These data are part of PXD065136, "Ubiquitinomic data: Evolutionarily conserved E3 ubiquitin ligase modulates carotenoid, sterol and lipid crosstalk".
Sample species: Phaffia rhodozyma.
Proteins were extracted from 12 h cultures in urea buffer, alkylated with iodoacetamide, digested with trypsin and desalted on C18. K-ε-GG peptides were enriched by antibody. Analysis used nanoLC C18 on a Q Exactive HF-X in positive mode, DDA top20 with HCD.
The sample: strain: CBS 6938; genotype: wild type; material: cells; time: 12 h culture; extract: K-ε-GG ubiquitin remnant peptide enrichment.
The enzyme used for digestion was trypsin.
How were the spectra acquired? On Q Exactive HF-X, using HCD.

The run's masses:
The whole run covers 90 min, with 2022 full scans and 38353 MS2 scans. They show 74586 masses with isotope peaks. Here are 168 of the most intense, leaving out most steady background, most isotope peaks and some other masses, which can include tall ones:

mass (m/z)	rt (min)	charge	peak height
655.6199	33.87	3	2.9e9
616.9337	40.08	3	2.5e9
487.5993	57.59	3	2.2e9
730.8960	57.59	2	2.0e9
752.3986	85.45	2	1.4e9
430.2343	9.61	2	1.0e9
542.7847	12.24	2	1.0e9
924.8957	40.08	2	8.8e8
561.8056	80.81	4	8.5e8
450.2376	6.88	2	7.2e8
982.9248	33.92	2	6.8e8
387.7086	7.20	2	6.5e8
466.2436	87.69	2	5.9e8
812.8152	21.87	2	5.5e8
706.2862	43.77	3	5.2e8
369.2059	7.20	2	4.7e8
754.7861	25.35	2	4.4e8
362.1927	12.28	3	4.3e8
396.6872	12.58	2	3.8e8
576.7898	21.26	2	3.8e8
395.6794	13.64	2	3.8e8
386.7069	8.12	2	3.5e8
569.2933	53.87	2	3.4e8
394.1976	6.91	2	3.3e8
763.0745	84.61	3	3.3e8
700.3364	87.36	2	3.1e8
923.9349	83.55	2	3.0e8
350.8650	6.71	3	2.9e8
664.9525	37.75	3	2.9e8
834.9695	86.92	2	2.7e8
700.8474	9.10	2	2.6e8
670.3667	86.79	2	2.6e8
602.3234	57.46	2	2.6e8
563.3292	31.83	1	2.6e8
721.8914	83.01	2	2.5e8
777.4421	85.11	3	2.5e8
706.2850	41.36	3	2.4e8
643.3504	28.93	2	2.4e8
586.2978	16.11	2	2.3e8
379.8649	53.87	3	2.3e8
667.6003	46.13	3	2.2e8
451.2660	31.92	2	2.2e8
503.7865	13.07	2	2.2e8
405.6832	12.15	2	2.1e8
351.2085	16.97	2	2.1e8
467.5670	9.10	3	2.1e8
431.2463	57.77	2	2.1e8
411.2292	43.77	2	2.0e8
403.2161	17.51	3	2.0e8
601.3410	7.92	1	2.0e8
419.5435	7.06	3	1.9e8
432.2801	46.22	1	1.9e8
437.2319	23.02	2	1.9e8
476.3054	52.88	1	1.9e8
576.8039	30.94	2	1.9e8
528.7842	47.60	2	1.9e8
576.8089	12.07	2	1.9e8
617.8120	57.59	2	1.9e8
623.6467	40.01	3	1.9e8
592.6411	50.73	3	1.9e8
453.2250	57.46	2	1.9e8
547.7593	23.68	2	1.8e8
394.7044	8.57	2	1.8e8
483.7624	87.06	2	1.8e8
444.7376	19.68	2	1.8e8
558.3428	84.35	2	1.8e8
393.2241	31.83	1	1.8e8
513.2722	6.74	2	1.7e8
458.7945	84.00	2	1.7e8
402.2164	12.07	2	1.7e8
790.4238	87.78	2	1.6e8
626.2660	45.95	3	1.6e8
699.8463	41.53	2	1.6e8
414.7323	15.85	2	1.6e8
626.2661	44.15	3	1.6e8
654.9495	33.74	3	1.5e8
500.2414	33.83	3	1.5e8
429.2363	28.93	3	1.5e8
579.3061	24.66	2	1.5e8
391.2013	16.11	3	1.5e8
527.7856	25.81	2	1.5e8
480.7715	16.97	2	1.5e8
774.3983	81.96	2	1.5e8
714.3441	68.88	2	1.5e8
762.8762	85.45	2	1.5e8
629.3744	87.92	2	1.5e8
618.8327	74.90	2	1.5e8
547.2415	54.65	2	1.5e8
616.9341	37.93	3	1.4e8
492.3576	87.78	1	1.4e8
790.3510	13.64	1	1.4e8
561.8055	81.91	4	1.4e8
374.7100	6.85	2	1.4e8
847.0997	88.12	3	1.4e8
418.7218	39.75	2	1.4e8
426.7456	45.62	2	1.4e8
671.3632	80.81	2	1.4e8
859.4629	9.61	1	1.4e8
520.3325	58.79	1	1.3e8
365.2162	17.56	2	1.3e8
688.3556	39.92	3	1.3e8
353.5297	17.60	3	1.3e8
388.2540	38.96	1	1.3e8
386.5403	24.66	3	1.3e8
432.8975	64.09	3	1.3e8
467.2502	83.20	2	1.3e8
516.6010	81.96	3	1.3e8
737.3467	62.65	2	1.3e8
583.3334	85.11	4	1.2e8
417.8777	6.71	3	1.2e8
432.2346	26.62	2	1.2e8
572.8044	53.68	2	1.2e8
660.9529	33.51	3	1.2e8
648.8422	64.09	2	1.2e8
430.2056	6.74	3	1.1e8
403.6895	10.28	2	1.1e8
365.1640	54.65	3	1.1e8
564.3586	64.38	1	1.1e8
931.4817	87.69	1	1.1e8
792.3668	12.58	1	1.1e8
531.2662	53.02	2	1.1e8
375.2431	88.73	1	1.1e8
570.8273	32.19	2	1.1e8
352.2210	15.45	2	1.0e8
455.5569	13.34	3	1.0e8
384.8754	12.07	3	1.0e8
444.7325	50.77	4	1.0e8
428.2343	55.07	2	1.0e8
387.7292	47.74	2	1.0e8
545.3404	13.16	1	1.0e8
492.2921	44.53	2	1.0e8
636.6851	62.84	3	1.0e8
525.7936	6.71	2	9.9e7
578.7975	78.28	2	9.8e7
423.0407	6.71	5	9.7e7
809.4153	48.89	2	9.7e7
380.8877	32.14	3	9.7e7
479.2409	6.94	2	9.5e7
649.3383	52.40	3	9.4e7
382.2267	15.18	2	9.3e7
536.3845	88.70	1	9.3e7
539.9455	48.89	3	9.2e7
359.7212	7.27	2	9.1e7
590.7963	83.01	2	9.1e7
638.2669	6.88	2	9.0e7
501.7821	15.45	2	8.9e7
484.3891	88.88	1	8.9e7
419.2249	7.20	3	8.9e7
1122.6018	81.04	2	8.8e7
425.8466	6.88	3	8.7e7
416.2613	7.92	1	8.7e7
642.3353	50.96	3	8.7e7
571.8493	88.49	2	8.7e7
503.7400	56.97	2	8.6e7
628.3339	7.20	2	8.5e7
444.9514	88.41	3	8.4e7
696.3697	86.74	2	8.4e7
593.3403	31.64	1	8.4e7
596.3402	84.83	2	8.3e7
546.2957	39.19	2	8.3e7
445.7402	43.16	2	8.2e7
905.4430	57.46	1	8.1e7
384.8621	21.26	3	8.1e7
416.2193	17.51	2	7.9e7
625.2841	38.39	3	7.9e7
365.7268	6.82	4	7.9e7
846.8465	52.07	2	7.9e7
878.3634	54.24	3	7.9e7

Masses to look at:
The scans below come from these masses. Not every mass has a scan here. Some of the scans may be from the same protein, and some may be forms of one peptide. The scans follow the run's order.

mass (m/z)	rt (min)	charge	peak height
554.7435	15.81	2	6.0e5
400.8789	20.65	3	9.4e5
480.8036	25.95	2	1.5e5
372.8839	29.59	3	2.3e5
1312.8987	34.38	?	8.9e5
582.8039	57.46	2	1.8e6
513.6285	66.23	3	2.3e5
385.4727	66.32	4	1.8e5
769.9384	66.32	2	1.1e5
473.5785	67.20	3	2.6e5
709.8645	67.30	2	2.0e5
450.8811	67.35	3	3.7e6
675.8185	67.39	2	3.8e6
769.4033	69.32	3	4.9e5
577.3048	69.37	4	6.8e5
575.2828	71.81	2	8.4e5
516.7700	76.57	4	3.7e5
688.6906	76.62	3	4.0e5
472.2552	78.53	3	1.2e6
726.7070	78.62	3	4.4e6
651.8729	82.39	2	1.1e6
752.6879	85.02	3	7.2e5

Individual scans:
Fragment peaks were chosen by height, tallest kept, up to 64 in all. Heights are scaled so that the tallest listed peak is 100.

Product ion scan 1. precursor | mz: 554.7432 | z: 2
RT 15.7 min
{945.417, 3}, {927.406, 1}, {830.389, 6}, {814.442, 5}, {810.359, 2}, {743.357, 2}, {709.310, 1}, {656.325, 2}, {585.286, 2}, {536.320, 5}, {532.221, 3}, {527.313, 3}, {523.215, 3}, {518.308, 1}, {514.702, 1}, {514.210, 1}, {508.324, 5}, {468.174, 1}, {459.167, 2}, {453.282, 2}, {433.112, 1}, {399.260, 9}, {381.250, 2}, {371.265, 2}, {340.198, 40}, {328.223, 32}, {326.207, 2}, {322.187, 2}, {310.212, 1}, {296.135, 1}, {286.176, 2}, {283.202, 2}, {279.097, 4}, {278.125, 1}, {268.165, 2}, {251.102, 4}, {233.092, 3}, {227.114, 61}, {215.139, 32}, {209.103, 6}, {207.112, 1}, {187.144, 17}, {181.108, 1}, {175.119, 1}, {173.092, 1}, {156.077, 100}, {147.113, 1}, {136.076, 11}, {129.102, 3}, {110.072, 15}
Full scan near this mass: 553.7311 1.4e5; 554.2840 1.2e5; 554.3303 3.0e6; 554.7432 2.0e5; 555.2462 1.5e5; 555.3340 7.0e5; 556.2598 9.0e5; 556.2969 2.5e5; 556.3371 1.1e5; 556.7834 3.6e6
Top hit: YDSSASSTYK
Chance of being right: 0.90
Assigned peaks: imm. Y = 136.076 | y_8 = 830.389 | a_2 = 251.102 | b_2 = 279.097 | y_1-H2O = 129.102 | y_9 = 945.417 | y_6 = 656.325 | y_7 = 743.357 | y_5 = 585.286 | y_1 = 147.113 | y_9-H2O = 927.406

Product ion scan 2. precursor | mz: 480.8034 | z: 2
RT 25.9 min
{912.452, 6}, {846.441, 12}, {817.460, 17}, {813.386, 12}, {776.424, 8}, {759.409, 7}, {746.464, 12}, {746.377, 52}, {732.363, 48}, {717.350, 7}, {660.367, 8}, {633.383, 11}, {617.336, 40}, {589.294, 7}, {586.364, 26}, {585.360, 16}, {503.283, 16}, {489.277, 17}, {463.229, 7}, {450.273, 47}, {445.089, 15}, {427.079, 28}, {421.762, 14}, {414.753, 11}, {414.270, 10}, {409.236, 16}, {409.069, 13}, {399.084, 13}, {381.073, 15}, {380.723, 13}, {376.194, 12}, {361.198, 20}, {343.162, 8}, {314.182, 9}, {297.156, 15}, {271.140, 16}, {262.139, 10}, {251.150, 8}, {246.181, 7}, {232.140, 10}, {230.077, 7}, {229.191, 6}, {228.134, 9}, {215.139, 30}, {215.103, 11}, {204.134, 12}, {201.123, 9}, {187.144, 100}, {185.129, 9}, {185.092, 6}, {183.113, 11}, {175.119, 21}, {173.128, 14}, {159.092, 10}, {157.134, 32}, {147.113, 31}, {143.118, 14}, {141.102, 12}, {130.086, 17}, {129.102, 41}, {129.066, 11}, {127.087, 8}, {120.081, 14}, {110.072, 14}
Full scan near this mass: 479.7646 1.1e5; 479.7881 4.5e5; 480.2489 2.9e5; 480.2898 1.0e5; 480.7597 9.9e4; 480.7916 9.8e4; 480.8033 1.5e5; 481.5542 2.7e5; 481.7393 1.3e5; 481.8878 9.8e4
Top hit: TLLHHLVK
Chance of being right: 0.95
Assigned peaks: a_2 = 187.144 | y_1-H2O = 129.102 | y_1 = 147.113 | b_2 = 215.139 | y_1-NH3 = 130.086 | y_7-NH3++ = 421.762 | imm. H = 110.072 | y_6 = 746.464 | y_5 = 633.383 | y_2 = 246.181

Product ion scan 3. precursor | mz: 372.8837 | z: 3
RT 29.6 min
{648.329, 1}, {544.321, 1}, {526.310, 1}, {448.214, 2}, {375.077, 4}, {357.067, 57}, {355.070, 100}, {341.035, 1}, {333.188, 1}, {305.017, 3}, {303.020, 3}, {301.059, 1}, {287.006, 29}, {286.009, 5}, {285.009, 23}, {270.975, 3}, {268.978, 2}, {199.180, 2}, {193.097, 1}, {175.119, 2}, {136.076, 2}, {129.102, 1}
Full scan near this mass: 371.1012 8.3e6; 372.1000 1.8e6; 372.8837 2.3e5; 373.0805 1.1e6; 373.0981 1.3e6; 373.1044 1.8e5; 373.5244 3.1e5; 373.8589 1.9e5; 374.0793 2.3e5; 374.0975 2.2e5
Top hit: LIK[GG]SLDSAR
Chance of being right: 0.70
Assigned peaks: y_1 = 175.119 | a_2 = 199.180 | y_4 = 448.214 | y_3 = 333.188 | y_6 = 648.329

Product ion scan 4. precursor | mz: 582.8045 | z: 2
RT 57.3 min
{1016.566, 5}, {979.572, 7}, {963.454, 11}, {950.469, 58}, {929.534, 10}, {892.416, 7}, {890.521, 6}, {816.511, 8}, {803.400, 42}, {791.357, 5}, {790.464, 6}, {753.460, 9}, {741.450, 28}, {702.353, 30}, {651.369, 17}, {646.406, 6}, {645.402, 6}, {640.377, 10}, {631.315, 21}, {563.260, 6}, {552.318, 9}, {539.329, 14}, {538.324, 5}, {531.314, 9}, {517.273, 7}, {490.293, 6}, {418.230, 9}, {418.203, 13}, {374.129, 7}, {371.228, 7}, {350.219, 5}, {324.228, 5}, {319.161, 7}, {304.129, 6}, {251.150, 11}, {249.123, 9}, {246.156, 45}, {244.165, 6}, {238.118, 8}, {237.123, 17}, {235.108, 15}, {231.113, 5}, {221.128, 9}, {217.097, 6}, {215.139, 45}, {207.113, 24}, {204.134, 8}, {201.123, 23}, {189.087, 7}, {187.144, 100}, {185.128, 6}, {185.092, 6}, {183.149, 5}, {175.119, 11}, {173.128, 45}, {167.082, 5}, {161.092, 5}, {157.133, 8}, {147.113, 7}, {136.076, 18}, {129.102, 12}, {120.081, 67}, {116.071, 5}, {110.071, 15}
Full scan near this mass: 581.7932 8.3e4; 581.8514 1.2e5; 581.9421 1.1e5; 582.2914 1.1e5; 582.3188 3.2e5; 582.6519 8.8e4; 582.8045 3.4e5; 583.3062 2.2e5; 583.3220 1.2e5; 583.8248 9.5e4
Top hit: TLFTANVGDAR
Chance of being right: 0.99
Assigned peaks: a_2 = 187.144 | imm. F = 120.081 | y_9 = 950.469 | b_2 = 215.139 | y_2 = 246.156 | y_8 = 803.400 | y_7 = 702.353 | y_6 = 631.315 | y_4 = 418.203 | y_1 = 175.119 | FT-CO internal = 221.128 | FT internal = 249.123 | y_5 = 517.273 | FT-H2O internal = 231.113

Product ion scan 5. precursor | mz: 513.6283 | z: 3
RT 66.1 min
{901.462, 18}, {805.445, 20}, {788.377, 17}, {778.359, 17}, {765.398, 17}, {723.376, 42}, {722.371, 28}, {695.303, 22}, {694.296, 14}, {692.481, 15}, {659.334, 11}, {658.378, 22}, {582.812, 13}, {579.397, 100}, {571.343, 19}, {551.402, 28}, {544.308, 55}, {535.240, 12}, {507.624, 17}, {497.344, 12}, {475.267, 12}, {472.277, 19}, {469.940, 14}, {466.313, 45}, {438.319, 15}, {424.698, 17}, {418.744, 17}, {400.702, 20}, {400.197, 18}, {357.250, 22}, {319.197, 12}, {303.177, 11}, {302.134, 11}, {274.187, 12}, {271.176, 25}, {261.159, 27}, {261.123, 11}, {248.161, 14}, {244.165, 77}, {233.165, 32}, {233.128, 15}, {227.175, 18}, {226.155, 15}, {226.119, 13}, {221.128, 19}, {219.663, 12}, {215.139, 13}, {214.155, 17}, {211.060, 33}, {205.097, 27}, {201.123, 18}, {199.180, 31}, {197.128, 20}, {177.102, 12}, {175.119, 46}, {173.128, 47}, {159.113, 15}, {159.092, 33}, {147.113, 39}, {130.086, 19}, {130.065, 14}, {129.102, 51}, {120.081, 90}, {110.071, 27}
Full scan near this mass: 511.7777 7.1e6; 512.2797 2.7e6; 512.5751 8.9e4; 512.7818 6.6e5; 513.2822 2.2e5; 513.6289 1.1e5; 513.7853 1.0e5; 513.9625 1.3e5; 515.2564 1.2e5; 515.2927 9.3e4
Top hit: QILHK[GG]FSVDLPK
Chance of being right: 0.99
Assigned peaks: imm. F = 120.081 | y_2 = 244.165 | y_1-H2O = 129.102 | y_1 = 147.113 | imm. H = 110.071 | y_6 = 658.378 | y_3 = 357.250 | y_7 = 805.445 | y_1-NH3 = 130.086 | y_5 = 571.343 | y_4 = 472.277 | a_2 = 214.155 | precursor-H2O+++ = 507.624 | y_2-H2O = 226.155 | b_9-H2O++ = 582.812 | b_4-NH3 = 475.267 | SVD internal = 302.134

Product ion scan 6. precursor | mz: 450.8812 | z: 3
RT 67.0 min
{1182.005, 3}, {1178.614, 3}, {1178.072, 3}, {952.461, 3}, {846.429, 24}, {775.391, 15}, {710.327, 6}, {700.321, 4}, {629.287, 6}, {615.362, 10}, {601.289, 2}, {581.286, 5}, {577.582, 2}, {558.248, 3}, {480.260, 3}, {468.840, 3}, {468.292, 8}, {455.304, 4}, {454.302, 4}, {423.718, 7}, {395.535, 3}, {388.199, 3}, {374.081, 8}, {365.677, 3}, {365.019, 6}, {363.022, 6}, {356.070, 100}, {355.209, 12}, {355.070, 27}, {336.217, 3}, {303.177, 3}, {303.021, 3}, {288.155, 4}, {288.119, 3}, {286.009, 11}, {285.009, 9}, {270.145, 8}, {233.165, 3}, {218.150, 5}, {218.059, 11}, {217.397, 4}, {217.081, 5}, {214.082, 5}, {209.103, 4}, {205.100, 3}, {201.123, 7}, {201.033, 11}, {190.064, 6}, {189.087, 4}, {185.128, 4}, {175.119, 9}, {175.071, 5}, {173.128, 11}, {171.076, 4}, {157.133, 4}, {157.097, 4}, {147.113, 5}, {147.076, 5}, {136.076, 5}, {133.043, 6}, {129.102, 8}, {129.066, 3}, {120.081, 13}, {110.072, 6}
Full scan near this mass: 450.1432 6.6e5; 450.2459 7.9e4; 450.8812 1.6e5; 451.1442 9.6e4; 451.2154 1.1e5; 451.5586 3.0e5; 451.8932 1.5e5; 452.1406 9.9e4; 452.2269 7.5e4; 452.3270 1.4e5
Top hit: GC[Carbamidomethyl]SSIAC[Carbamidomethyl]FLHAK
Chance of being right: 0.99
Assigned peaks: y_7 = 846.429 | y_6 = 775.391 | imm. F = 120.081 | y_3 = 355.209 | b_2 = 218.059 | y_5 = 615.362 | SSI-H2O internal = 270.145 | y_4 = 468.292 | y_1-H2O = 129.102 | y_2-NH3 = 201.123 | y_7++ = 423.718 | a_2 = 190.064 | imm. C(cam) = 133.043 | imm. H = 110.072 | y_1 = 147.113 | y_2 = 218.150 | SSI internal = 288.155 | y_6++ = 388.199 | C[Carbamidomethyl]FLH internal = 558.248 | y_8++ = 480.260

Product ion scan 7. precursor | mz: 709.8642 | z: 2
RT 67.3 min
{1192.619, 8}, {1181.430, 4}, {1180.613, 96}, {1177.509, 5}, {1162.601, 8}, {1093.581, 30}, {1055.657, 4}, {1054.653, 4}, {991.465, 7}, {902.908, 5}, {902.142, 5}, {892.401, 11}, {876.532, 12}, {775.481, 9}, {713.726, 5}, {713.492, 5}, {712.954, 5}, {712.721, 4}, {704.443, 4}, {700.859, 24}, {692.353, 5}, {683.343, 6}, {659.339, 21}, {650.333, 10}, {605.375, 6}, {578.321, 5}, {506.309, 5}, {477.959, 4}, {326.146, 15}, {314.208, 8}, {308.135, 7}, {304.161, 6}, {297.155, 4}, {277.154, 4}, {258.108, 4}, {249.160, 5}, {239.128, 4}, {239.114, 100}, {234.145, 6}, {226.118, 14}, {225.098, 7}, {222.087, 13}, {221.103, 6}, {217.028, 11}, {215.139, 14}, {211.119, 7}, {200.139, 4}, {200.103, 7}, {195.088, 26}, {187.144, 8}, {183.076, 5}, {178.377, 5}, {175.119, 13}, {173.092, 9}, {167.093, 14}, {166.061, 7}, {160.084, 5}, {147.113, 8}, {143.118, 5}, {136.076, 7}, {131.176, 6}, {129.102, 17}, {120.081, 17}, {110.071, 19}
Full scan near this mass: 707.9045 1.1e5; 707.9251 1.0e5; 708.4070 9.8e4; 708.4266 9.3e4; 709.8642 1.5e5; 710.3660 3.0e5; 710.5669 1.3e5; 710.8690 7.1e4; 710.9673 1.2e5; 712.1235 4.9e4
Top hit: THSGC[Carbamidomethyl]TAVVAFLR
Chance of being right: 0.99
Assigned peaks: b_2 = 239.114 | y_11 = 1180.613 | y_10 = 1093.581 | precursor-H2O++ = 700.859 | y_12++ = 659.339 | imm. H = 110.071 | imm. F = 120.081 | b_3 = 326.146 | y_1 = 175.119 | y_8 = 876.532 | y_12-H2O++ = 650.333 | y_7 = 775.481 | TA internal = 173.092 | y_11-H2O = 1162.601 | b_3-H2O = 308.135 | HS internal = 225.098 | a_2 = 211.119 | b_2-H2O = 221.103 | y_5 = 605.375 | y_4 = 506.309 | y_6 = 704.443

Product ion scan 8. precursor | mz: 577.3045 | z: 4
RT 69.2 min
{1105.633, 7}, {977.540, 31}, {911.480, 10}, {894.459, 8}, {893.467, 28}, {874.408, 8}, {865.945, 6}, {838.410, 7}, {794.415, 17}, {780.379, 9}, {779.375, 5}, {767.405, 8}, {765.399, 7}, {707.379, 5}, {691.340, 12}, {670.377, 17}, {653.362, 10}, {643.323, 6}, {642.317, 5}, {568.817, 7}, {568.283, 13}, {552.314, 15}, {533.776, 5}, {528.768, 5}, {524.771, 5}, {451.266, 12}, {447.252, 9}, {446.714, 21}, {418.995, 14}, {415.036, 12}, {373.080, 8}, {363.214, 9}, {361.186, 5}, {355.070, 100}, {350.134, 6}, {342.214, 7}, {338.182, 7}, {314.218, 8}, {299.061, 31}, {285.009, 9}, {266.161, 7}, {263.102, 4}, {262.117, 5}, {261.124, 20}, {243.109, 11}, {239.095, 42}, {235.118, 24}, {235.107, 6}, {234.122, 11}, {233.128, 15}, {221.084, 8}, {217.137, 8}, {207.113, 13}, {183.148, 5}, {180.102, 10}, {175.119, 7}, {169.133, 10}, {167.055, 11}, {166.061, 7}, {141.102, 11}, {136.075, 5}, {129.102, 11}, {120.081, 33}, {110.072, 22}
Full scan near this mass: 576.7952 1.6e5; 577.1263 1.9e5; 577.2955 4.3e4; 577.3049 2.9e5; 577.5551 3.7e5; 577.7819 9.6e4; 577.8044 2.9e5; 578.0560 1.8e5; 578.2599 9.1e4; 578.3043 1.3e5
Top hit: K[GG]VSFDFEPHKPINTTLYR
Chance of being right: 0.99
Assigned peaks: imm. F = 120.081 | y_8 = 977.540 | imm. H = 110.072 | y_11++ = 670.377 | y_4 = 552.314 | y_3 = 451.266 | b_5 = 691.340 | y_5 = 653.362 | PHK internal = 363.214 | y_11+++ = 447.252 | y_6 = 767.405 | a_2 = 314.218 | b_2 = 342.214 | y_9 = 1105.633 | y_2 = 338.182 | b_6 = 838.410 | y_1 = 175.119 | y_14++ = 865.945 | SFD internal = 350.134 | imm. Y = 136.075

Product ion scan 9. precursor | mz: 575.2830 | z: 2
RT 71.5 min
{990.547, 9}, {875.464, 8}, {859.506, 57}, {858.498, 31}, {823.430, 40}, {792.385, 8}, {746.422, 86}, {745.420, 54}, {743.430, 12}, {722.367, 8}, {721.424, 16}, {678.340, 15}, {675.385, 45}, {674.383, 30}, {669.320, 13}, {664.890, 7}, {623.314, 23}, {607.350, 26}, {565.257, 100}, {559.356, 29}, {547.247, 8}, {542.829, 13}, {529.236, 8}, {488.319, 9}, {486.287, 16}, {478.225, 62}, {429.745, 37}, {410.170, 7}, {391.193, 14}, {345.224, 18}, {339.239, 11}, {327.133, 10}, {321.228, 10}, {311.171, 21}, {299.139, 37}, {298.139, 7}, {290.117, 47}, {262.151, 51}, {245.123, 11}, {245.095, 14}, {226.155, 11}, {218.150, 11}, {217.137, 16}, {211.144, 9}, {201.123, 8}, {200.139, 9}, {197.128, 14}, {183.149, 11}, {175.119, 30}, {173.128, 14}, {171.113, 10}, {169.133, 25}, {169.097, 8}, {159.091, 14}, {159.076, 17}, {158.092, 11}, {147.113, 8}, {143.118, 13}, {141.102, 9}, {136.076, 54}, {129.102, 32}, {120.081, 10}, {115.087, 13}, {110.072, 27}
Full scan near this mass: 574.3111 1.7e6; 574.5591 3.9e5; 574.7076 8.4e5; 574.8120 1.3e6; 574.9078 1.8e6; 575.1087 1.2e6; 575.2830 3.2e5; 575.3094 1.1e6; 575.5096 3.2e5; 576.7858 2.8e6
Top hit: YYTVYDLGR
Chance of being right: 0.98
Assigned peaks: imm. Y = 136.076 | y_7 = 823.430 | a_2 = 299.139 | y_1 = 175.119 | y_5 = 623.314 | y_3 = 345.224 | y_1-NH3 = 158.092 | b_2 = 327.133 | b_3-H2O = 410.170
Another precursor seems to contribute: TGMLADASIIR/2 at m/z 574.31, with b_2 = 159.076 | b_3 = 290.117 | y_4 = 488.319 | y_5 = 559.356 | y_6 = 674.383 | y_7 = 745.420 | y_8 = 858.498

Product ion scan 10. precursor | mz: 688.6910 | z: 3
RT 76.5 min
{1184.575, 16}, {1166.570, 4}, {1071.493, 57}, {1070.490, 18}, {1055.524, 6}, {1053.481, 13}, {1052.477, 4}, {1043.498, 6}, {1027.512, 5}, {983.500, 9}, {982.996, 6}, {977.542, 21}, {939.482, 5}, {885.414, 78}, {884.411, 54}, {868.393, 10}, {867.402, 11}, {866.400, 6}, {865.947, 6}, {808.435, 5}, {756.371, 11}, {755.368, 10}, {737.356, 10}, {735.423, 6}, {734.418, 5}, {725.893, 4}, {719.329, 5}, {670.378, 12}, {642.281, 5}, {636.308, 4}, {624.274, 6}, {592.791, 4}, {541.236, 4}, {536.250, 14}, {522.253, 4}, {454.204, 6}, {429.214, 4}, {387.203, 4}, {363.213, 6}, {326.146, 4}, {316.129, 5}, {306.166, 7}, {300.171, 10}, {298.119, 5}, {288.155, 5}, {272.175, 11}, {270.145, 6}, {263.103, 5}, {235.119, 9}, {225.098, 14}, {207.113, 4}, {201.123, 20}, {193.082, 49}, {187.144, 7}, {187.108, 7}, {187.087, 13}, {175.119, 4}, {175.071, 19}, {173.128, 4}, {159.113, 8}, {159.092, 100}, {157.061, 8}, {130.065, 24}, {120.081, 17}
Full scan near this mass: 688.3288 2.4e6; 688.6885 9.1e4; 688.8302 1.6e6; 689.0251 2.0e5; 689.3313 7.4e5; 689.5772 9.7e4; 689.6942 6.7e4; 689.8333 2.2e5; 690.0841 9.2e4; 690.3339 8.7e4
Relative to scan 8, this peptide measures about 242.14 Da lighter. Shared peaks include that scan's y_1, y_8, y_11++ and y_14++.
Top hit: VSFDFEPHKPINTTLYR
Chance of being right: 0.99
Assigned peaks: y_8 = 977.542 | b_9-NH3 = 1070.490 | imm. F = 120.081 | b_10 = 1184.575 | y_11++ = 670.378 | y_16++ isotope = 983.500 | a_2 = 159.113 | b_2 = 187.108 | y_14++ = 865.947 | y_16++ = 982.996 | y_15++ = 939.482 | y_13++ = 808.435 | y_1 = 175.119 | b_10-H2O = 1166.570 | b_10++ = 592.791 | y_12-H2O++ = 725.893

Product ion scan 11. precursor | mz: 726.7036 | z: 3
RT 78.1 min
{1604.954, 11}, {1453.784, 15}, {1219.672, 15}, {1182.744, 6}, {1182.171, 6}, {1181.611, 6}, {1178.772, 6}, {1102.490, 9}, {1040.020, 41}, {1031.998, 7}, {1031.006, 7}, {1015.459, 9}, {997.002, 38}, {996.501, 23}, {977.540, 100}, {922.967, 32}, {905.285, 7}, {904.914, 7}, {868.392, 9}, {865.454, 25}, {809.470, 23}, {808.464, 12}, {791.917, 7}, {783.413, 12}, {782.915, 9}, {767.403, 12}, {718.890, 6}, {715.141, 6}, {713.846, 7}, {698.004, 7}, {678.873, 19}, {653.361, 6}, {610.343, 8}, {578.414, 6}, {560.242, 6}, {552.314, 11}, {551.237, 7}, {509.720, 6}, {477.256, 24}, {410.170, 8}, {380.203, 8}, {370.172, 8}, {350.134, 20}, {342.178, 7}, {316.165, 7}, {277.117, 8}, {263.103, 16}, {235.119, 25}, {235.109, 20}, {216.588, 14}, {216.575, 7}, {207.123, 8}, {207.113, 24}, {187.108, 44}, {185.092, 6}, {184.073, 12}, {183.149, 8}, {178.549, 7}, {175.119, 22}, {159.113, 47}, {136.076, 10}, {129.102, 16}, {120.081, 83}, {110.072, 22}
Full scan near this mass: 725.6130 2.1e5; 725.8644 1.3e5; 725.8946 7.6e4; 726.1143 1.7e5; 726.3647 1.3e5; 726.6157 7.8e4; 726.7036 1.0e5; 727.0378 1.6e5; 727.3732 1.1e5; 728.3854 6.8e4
Against scan 10, the neutral mass is about 114.04 Da heavier. The peaks in common include that scan's b_2, y_1 and y_8. Moved by the same mass, divided by the ion's charge: scan 10's y_13++ to 865.454, y_14++ to 922.967, y_15++ to 996.501, y_16++ to 1040.020.
Top hit: VSFDFEPHK[GG]PINTTLYR
Chance of being right: 0.99
Assigned peaks: y_8 = 977.540 | imm. F = 120.081 | a_2 = 159.113 | b_2 = 187.108 | y_16++ = 1040.020 | y_15++ isotope = 997.002 | y_14++ = 922.967 | y_13++ = 865.454 | PH internal = 235.119 | SF-CO internal = 207.113 | PHK[GG] internal = 477.256 | y_15++ = 996.501 | imm. H = 110.072 | y_1 = 175.119 | SF internal = 235.109 | SFD internal = 350.134 | y_10++ = 678.873 | FD internal = 263.103 | y_9 = 1219.672 | y_11 = 1453.784 | y_6 = 767.403 | y_12-NH3++ = 783.413 | y_4 = 552.314 | imm. Y = 136.076 | y_12-H2O++ = 782.915 | FDF internal = 410.170 | PH-CO internal = 207.123 | HK[GG] internal = 380.203 | y_9++ = 610.343 | FE internal = 277.117 | b_3-H2O = 316.165 | y_16-H2O++ = 1031.006 | y_12++ = 791.917 | y_11-NH3++ = 718.890 | y_5 = 653.361

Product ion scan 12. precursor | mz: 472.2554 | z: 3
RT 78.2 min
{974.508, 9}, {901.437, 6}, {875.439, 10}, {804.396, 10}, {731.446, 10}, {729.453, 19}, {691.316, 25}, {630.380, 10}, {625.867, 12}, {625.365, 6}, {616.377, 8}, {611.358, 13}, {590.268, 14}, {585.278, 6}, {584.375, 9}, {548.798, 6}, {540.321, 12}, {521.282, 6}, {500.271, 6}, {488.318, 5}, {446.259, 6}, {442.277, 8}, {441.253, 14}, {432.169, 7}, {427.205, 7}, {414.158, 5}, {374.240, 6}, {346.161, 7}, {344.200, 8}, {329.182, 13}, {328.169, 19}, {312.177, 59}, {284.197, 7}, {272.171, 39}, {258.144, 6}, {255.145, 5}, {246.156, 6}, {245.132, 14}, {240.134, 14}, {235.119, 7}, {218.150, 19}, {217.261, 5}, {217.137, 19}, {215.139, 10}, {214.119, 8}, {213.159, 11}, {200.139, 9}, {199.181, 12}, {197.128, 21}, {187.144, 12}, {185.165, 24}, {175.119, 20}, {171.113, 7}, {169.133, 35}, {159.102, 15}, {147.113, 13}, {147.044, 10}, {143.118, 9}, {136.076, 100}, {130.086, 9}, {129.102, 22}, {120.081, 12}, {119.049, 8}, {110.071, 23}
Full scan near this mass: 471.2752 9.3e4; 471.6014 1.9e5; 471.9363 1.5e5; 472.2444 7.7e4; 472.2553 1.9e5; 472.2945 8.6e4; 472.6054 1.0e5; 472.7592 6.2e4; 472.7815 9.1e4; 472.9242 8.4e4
Top hit: PVMIVALTYDHR
Chance of being right: 0.90
Assigned peaks: imm. Y = 136.076 | y_2 = 312.177 | a_2 = 169.133 | y_5 = 691.316 | IV-CO internal = 185.165 | imm. H = 110.071 | b_2 = 197.128 | y_1 = 175.119 | b_3 = 328.169 | MI-CO internal = 217.137 | b_4 = 441.253 | MI internal = 245.132 | y_4 = 590.268 | b_6 = 611.358 | LT-CO internal = 187.144 | b_5 = 540.321 | IV internal = 213.159 | y_7 = 875.439 | LT internal = 215.139 | y_6 = 804.396 | VA-CO internal = 143.118 | y_8 = 974.508 | VMI internal = 344.200 | IVA internal = 284.197 | y_5++ = 346.161 | VA internal = 171.113 | y_3 = 427.205
Another precursor seems to contribute: YGLNHVVALVEAK/3 at m/z 471.60, with y_1 = 147.113 | y_2 = 218.150 | y_4 = 446.259 | b_5 = 585.278 | y_6 = 630.380 | y_7 = 729.453

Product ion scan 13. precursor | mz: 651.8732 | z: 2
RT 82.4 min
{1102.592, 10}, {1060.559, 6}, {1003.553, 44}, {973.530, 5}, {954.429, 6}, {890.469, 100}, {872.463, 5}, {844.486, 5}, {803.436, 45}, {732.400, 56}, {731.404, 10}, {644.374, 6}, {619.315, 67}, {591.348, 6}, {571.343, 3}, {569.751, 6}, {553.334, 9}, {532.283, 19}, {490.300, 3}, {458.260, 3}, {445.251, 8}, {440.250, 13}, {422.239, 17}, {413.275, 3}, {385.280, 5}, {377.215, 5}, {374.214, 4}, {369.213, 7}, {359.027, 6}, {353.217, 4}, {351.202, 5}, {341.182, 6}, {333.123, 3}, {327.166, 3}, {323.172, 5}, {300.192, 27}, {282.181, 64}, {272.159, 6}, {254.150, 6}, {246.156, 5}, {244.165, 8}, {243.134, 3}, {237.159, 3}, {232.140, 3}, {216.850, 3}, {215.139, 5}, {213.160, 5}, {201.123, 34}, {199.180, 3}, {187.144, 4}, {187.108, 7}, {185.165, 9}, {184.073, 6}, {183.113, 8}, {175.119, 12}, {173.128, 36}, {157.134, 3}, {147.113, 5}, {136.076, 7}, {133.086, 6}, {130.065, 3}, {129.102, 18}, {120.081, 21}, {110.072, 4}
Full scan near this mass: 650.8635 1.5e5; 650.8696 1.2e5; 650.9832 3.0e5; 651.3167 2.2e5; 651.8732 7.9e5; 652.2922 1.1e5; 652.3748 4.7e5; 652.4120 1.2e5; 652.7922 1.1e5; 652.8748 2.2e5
Top hit: LSVLSAISSAQAR
Chance of being right: 0.99
Assigned peaks: y_9 = 890.469 | y_6 = 619.315 | b_3-H2O = 282.181 | y_7 = 732.400 | y_8 = 803.436 | y_10 = 1003.553 | a_2 = 173.128 | b_2 = 201.123 | b_3 = 300.192 | y_5 = 532.283 | y_1 = 175.119 | VL-CO internal = 185.165 | b_6-H2O = 553.334 | b_2-H2O = 183.113 | y_4 = 445.251 | SV internal = 187.108 | LSA-H2O internal = 254.150 | LSA internal = 272.159 | VL internal = 213.160 | a_4 = 385.280 | y_2 = 246.156 | y_9-H2O = 872.463 | y_3 = 374.214 | b_4 = 413.275 | b_6 = 571.343

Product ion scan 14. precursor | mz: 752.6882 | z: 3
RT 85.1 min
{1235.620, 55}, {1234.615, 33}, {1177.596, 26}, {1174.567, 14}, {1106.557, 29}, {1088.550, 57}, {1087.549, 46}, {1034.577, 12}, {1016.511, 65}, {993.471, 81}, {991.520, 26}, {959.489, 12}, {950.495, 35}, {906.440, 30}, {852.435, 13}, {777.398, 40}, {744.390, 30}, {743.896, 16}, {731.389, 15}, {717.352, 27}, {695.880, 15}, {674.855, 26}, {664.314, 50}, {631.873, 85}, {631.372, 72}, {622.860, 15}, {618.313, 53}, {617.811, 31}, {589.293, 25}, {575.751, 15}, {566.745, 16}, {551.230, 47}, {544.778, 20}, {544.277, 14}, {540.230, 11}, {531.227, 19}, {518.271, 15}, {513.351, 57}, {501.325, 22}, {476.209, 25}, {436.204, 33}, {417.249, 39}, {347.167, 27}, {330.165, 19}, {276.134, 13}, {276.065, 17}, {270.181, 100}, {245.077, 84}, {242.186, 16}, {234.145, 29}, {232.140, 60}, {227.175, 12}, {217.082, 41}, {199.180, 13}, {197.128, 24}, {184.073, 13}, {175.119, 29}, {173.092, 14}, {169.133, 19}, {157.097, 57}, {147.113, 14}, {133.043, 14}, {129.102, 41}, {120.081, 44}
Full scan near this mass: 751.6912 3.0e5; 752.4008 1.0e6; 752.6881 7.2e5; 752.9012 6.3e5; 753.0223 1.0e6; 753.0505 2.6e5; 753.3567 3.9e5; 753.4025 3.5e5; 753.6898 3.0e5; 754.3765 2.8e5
Top hit: C[Carbamidomethyl]DNK[GG]FQTAALSELLDSDSK
Chance of being right: 0.99
Assigned peaks: y_9 = 993.471 | y_10-H2O = 1088.550 | y_6 = 664.314 | y_5 = 551.230 | imm. F = 120.081 | y_1-H2O = 129.102 | y_7 = 777.398 | y_4 = 436.204 | y_8 = 906.440 | y_10 = 1106.557 | y_2 = 234.145 | y_11 = 1177.596 | y_10-H2O++ = 544.778 | LSE internal = 330.165 | b_8-H2O++ = 531.227 | b_2 = 276.065 | b_9-H2O++ = 566.745 | b_9++ = 575.751 | K[GG]FQ internal = 518.271 | a_1 = 133.043 | y_1 = 147.113 | b_8++ = 540.230

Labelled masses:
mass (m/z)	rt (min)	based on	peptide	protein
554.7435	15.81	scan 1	YDSSASSTYK	Aspartic peptidase a1 (A0A0F7STC8)
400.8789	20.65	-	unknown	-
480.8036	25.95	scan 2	TLLHHLVK	Glutamyl-tRNA(Gln) amidotransferase subunit B, mitochondrial (A0A0F7SKD6)
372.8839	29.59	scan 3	LIK[GG]SLDSAR (uncertain)	Peptide chain release factor erf arf subunit 1 (A0A0F7SI47), if the peptide is right
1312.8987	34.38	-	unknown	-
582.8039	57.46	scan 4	TLFTANVGDAR	Protein phosphatase (A0A0F7STJ1)
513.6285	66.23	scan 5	QILHK[GG]FSVDLPK	Peptide chain release factor erf arf subunit 1 (A0A0F7SI47)
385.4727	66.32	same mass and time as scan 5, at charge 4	QILHK[GG]FSVDLPK	Peptide chain release factor erf arf subunit 1 (A0A0F7SI47)
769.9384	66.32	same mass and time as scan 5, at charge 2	QILHK[GG]FSVDLPK	Peptide chain release factor erf arf subunit 1 (A0A0F7SI47)
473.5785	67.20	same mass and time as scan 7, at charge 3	THSGC[Carbamidomethyl]TAVVAFLR	Protein phosphatase (A0A0F7STJ1)
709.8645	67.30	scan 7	THSGC[Carbamidomethyl]TAVVAFLR	Protein phosphatase (A0A0F7STJ1)
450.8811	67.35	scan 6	GC[Carbamidomethyl]SSIAC[Carbamidomethyl]FLHAK	Aspartic peptidase a1 (A0A0F7STC8)
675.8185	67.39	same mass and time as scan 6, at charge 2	GC[Carbamidomethyl]SSIAC[Carbamidomethyl]FLHAK	Aspartic peptidase a1 (A0A0F7STC8)
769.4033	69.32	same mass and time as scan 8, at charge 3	K[GG]VSFDFEPHKPINTTLYR	Peptide chain release factor erf arf subunit 1 (A0A0F7SI47)
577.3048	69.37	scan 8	K[GG]VSFDFEPHKPINTTLYR	Peptide chain release factor erf arf subunit 1 (A0A0F7SI47)
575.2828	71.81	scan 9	YYTVYDLGR	Aspartic peptidase a1 (A0A0F7STC8)
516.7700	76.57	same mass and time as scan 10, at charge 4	VSFDFEPHKPINTTLYR	Peptide chain release factor erf arf subunit 1 (A0A0F7SI47)
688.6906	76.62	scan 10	VSFDFEPHKPINTTLYR	Peptide chain release factor erf arf subunit 1 (A0A0F7SI47)
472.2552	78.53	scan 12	PVMIVALTYDHR	dihydrolipoyllysine-residue succinyltransferase (A0A0F7SFI2)
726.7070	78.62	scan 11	VSFDFEPHK[GG]PINTTLYR	Peptide chain release factor erf arf subunit 1 (A0A0F7SI47)
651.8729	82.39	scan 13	LSVLSAISSAQAR	Peptide chain release factor erf arf subunit 1 (A0A0F7SI47)
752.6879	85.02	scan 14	C[Carbamidomethyl]DNK[GG]FQTAALSELLDSDSK	Peptide chain release factor erf arf subunit 1 (A0A0F7SI47)

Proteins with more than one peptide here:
- Scans 1, 6 and 9: 3 peptides of Aspartic peptidase a1 (A0A0F7STC8, Phaffia rhodozyma). These scans cover residues 143-164 and 407-415 of its 424 residues.
- Scans 4 and 7: 2 peptides of Protein phosphatase (A0A0F7STJ1, Phaffia rhodozyma). These scans cover residues 218-230 and 316-326 of its 460 residues.
- Scans 5, 8, 10, 11, 13 and 14: 5 peptides of Peptide chain release factor erf arf subunit 1 (A0A0F7SI47, Phaffia rhodozyma). These scans cover residues 53-65, 93-129 and 151-162 of its 428 residues. Scan 3 may belong here too.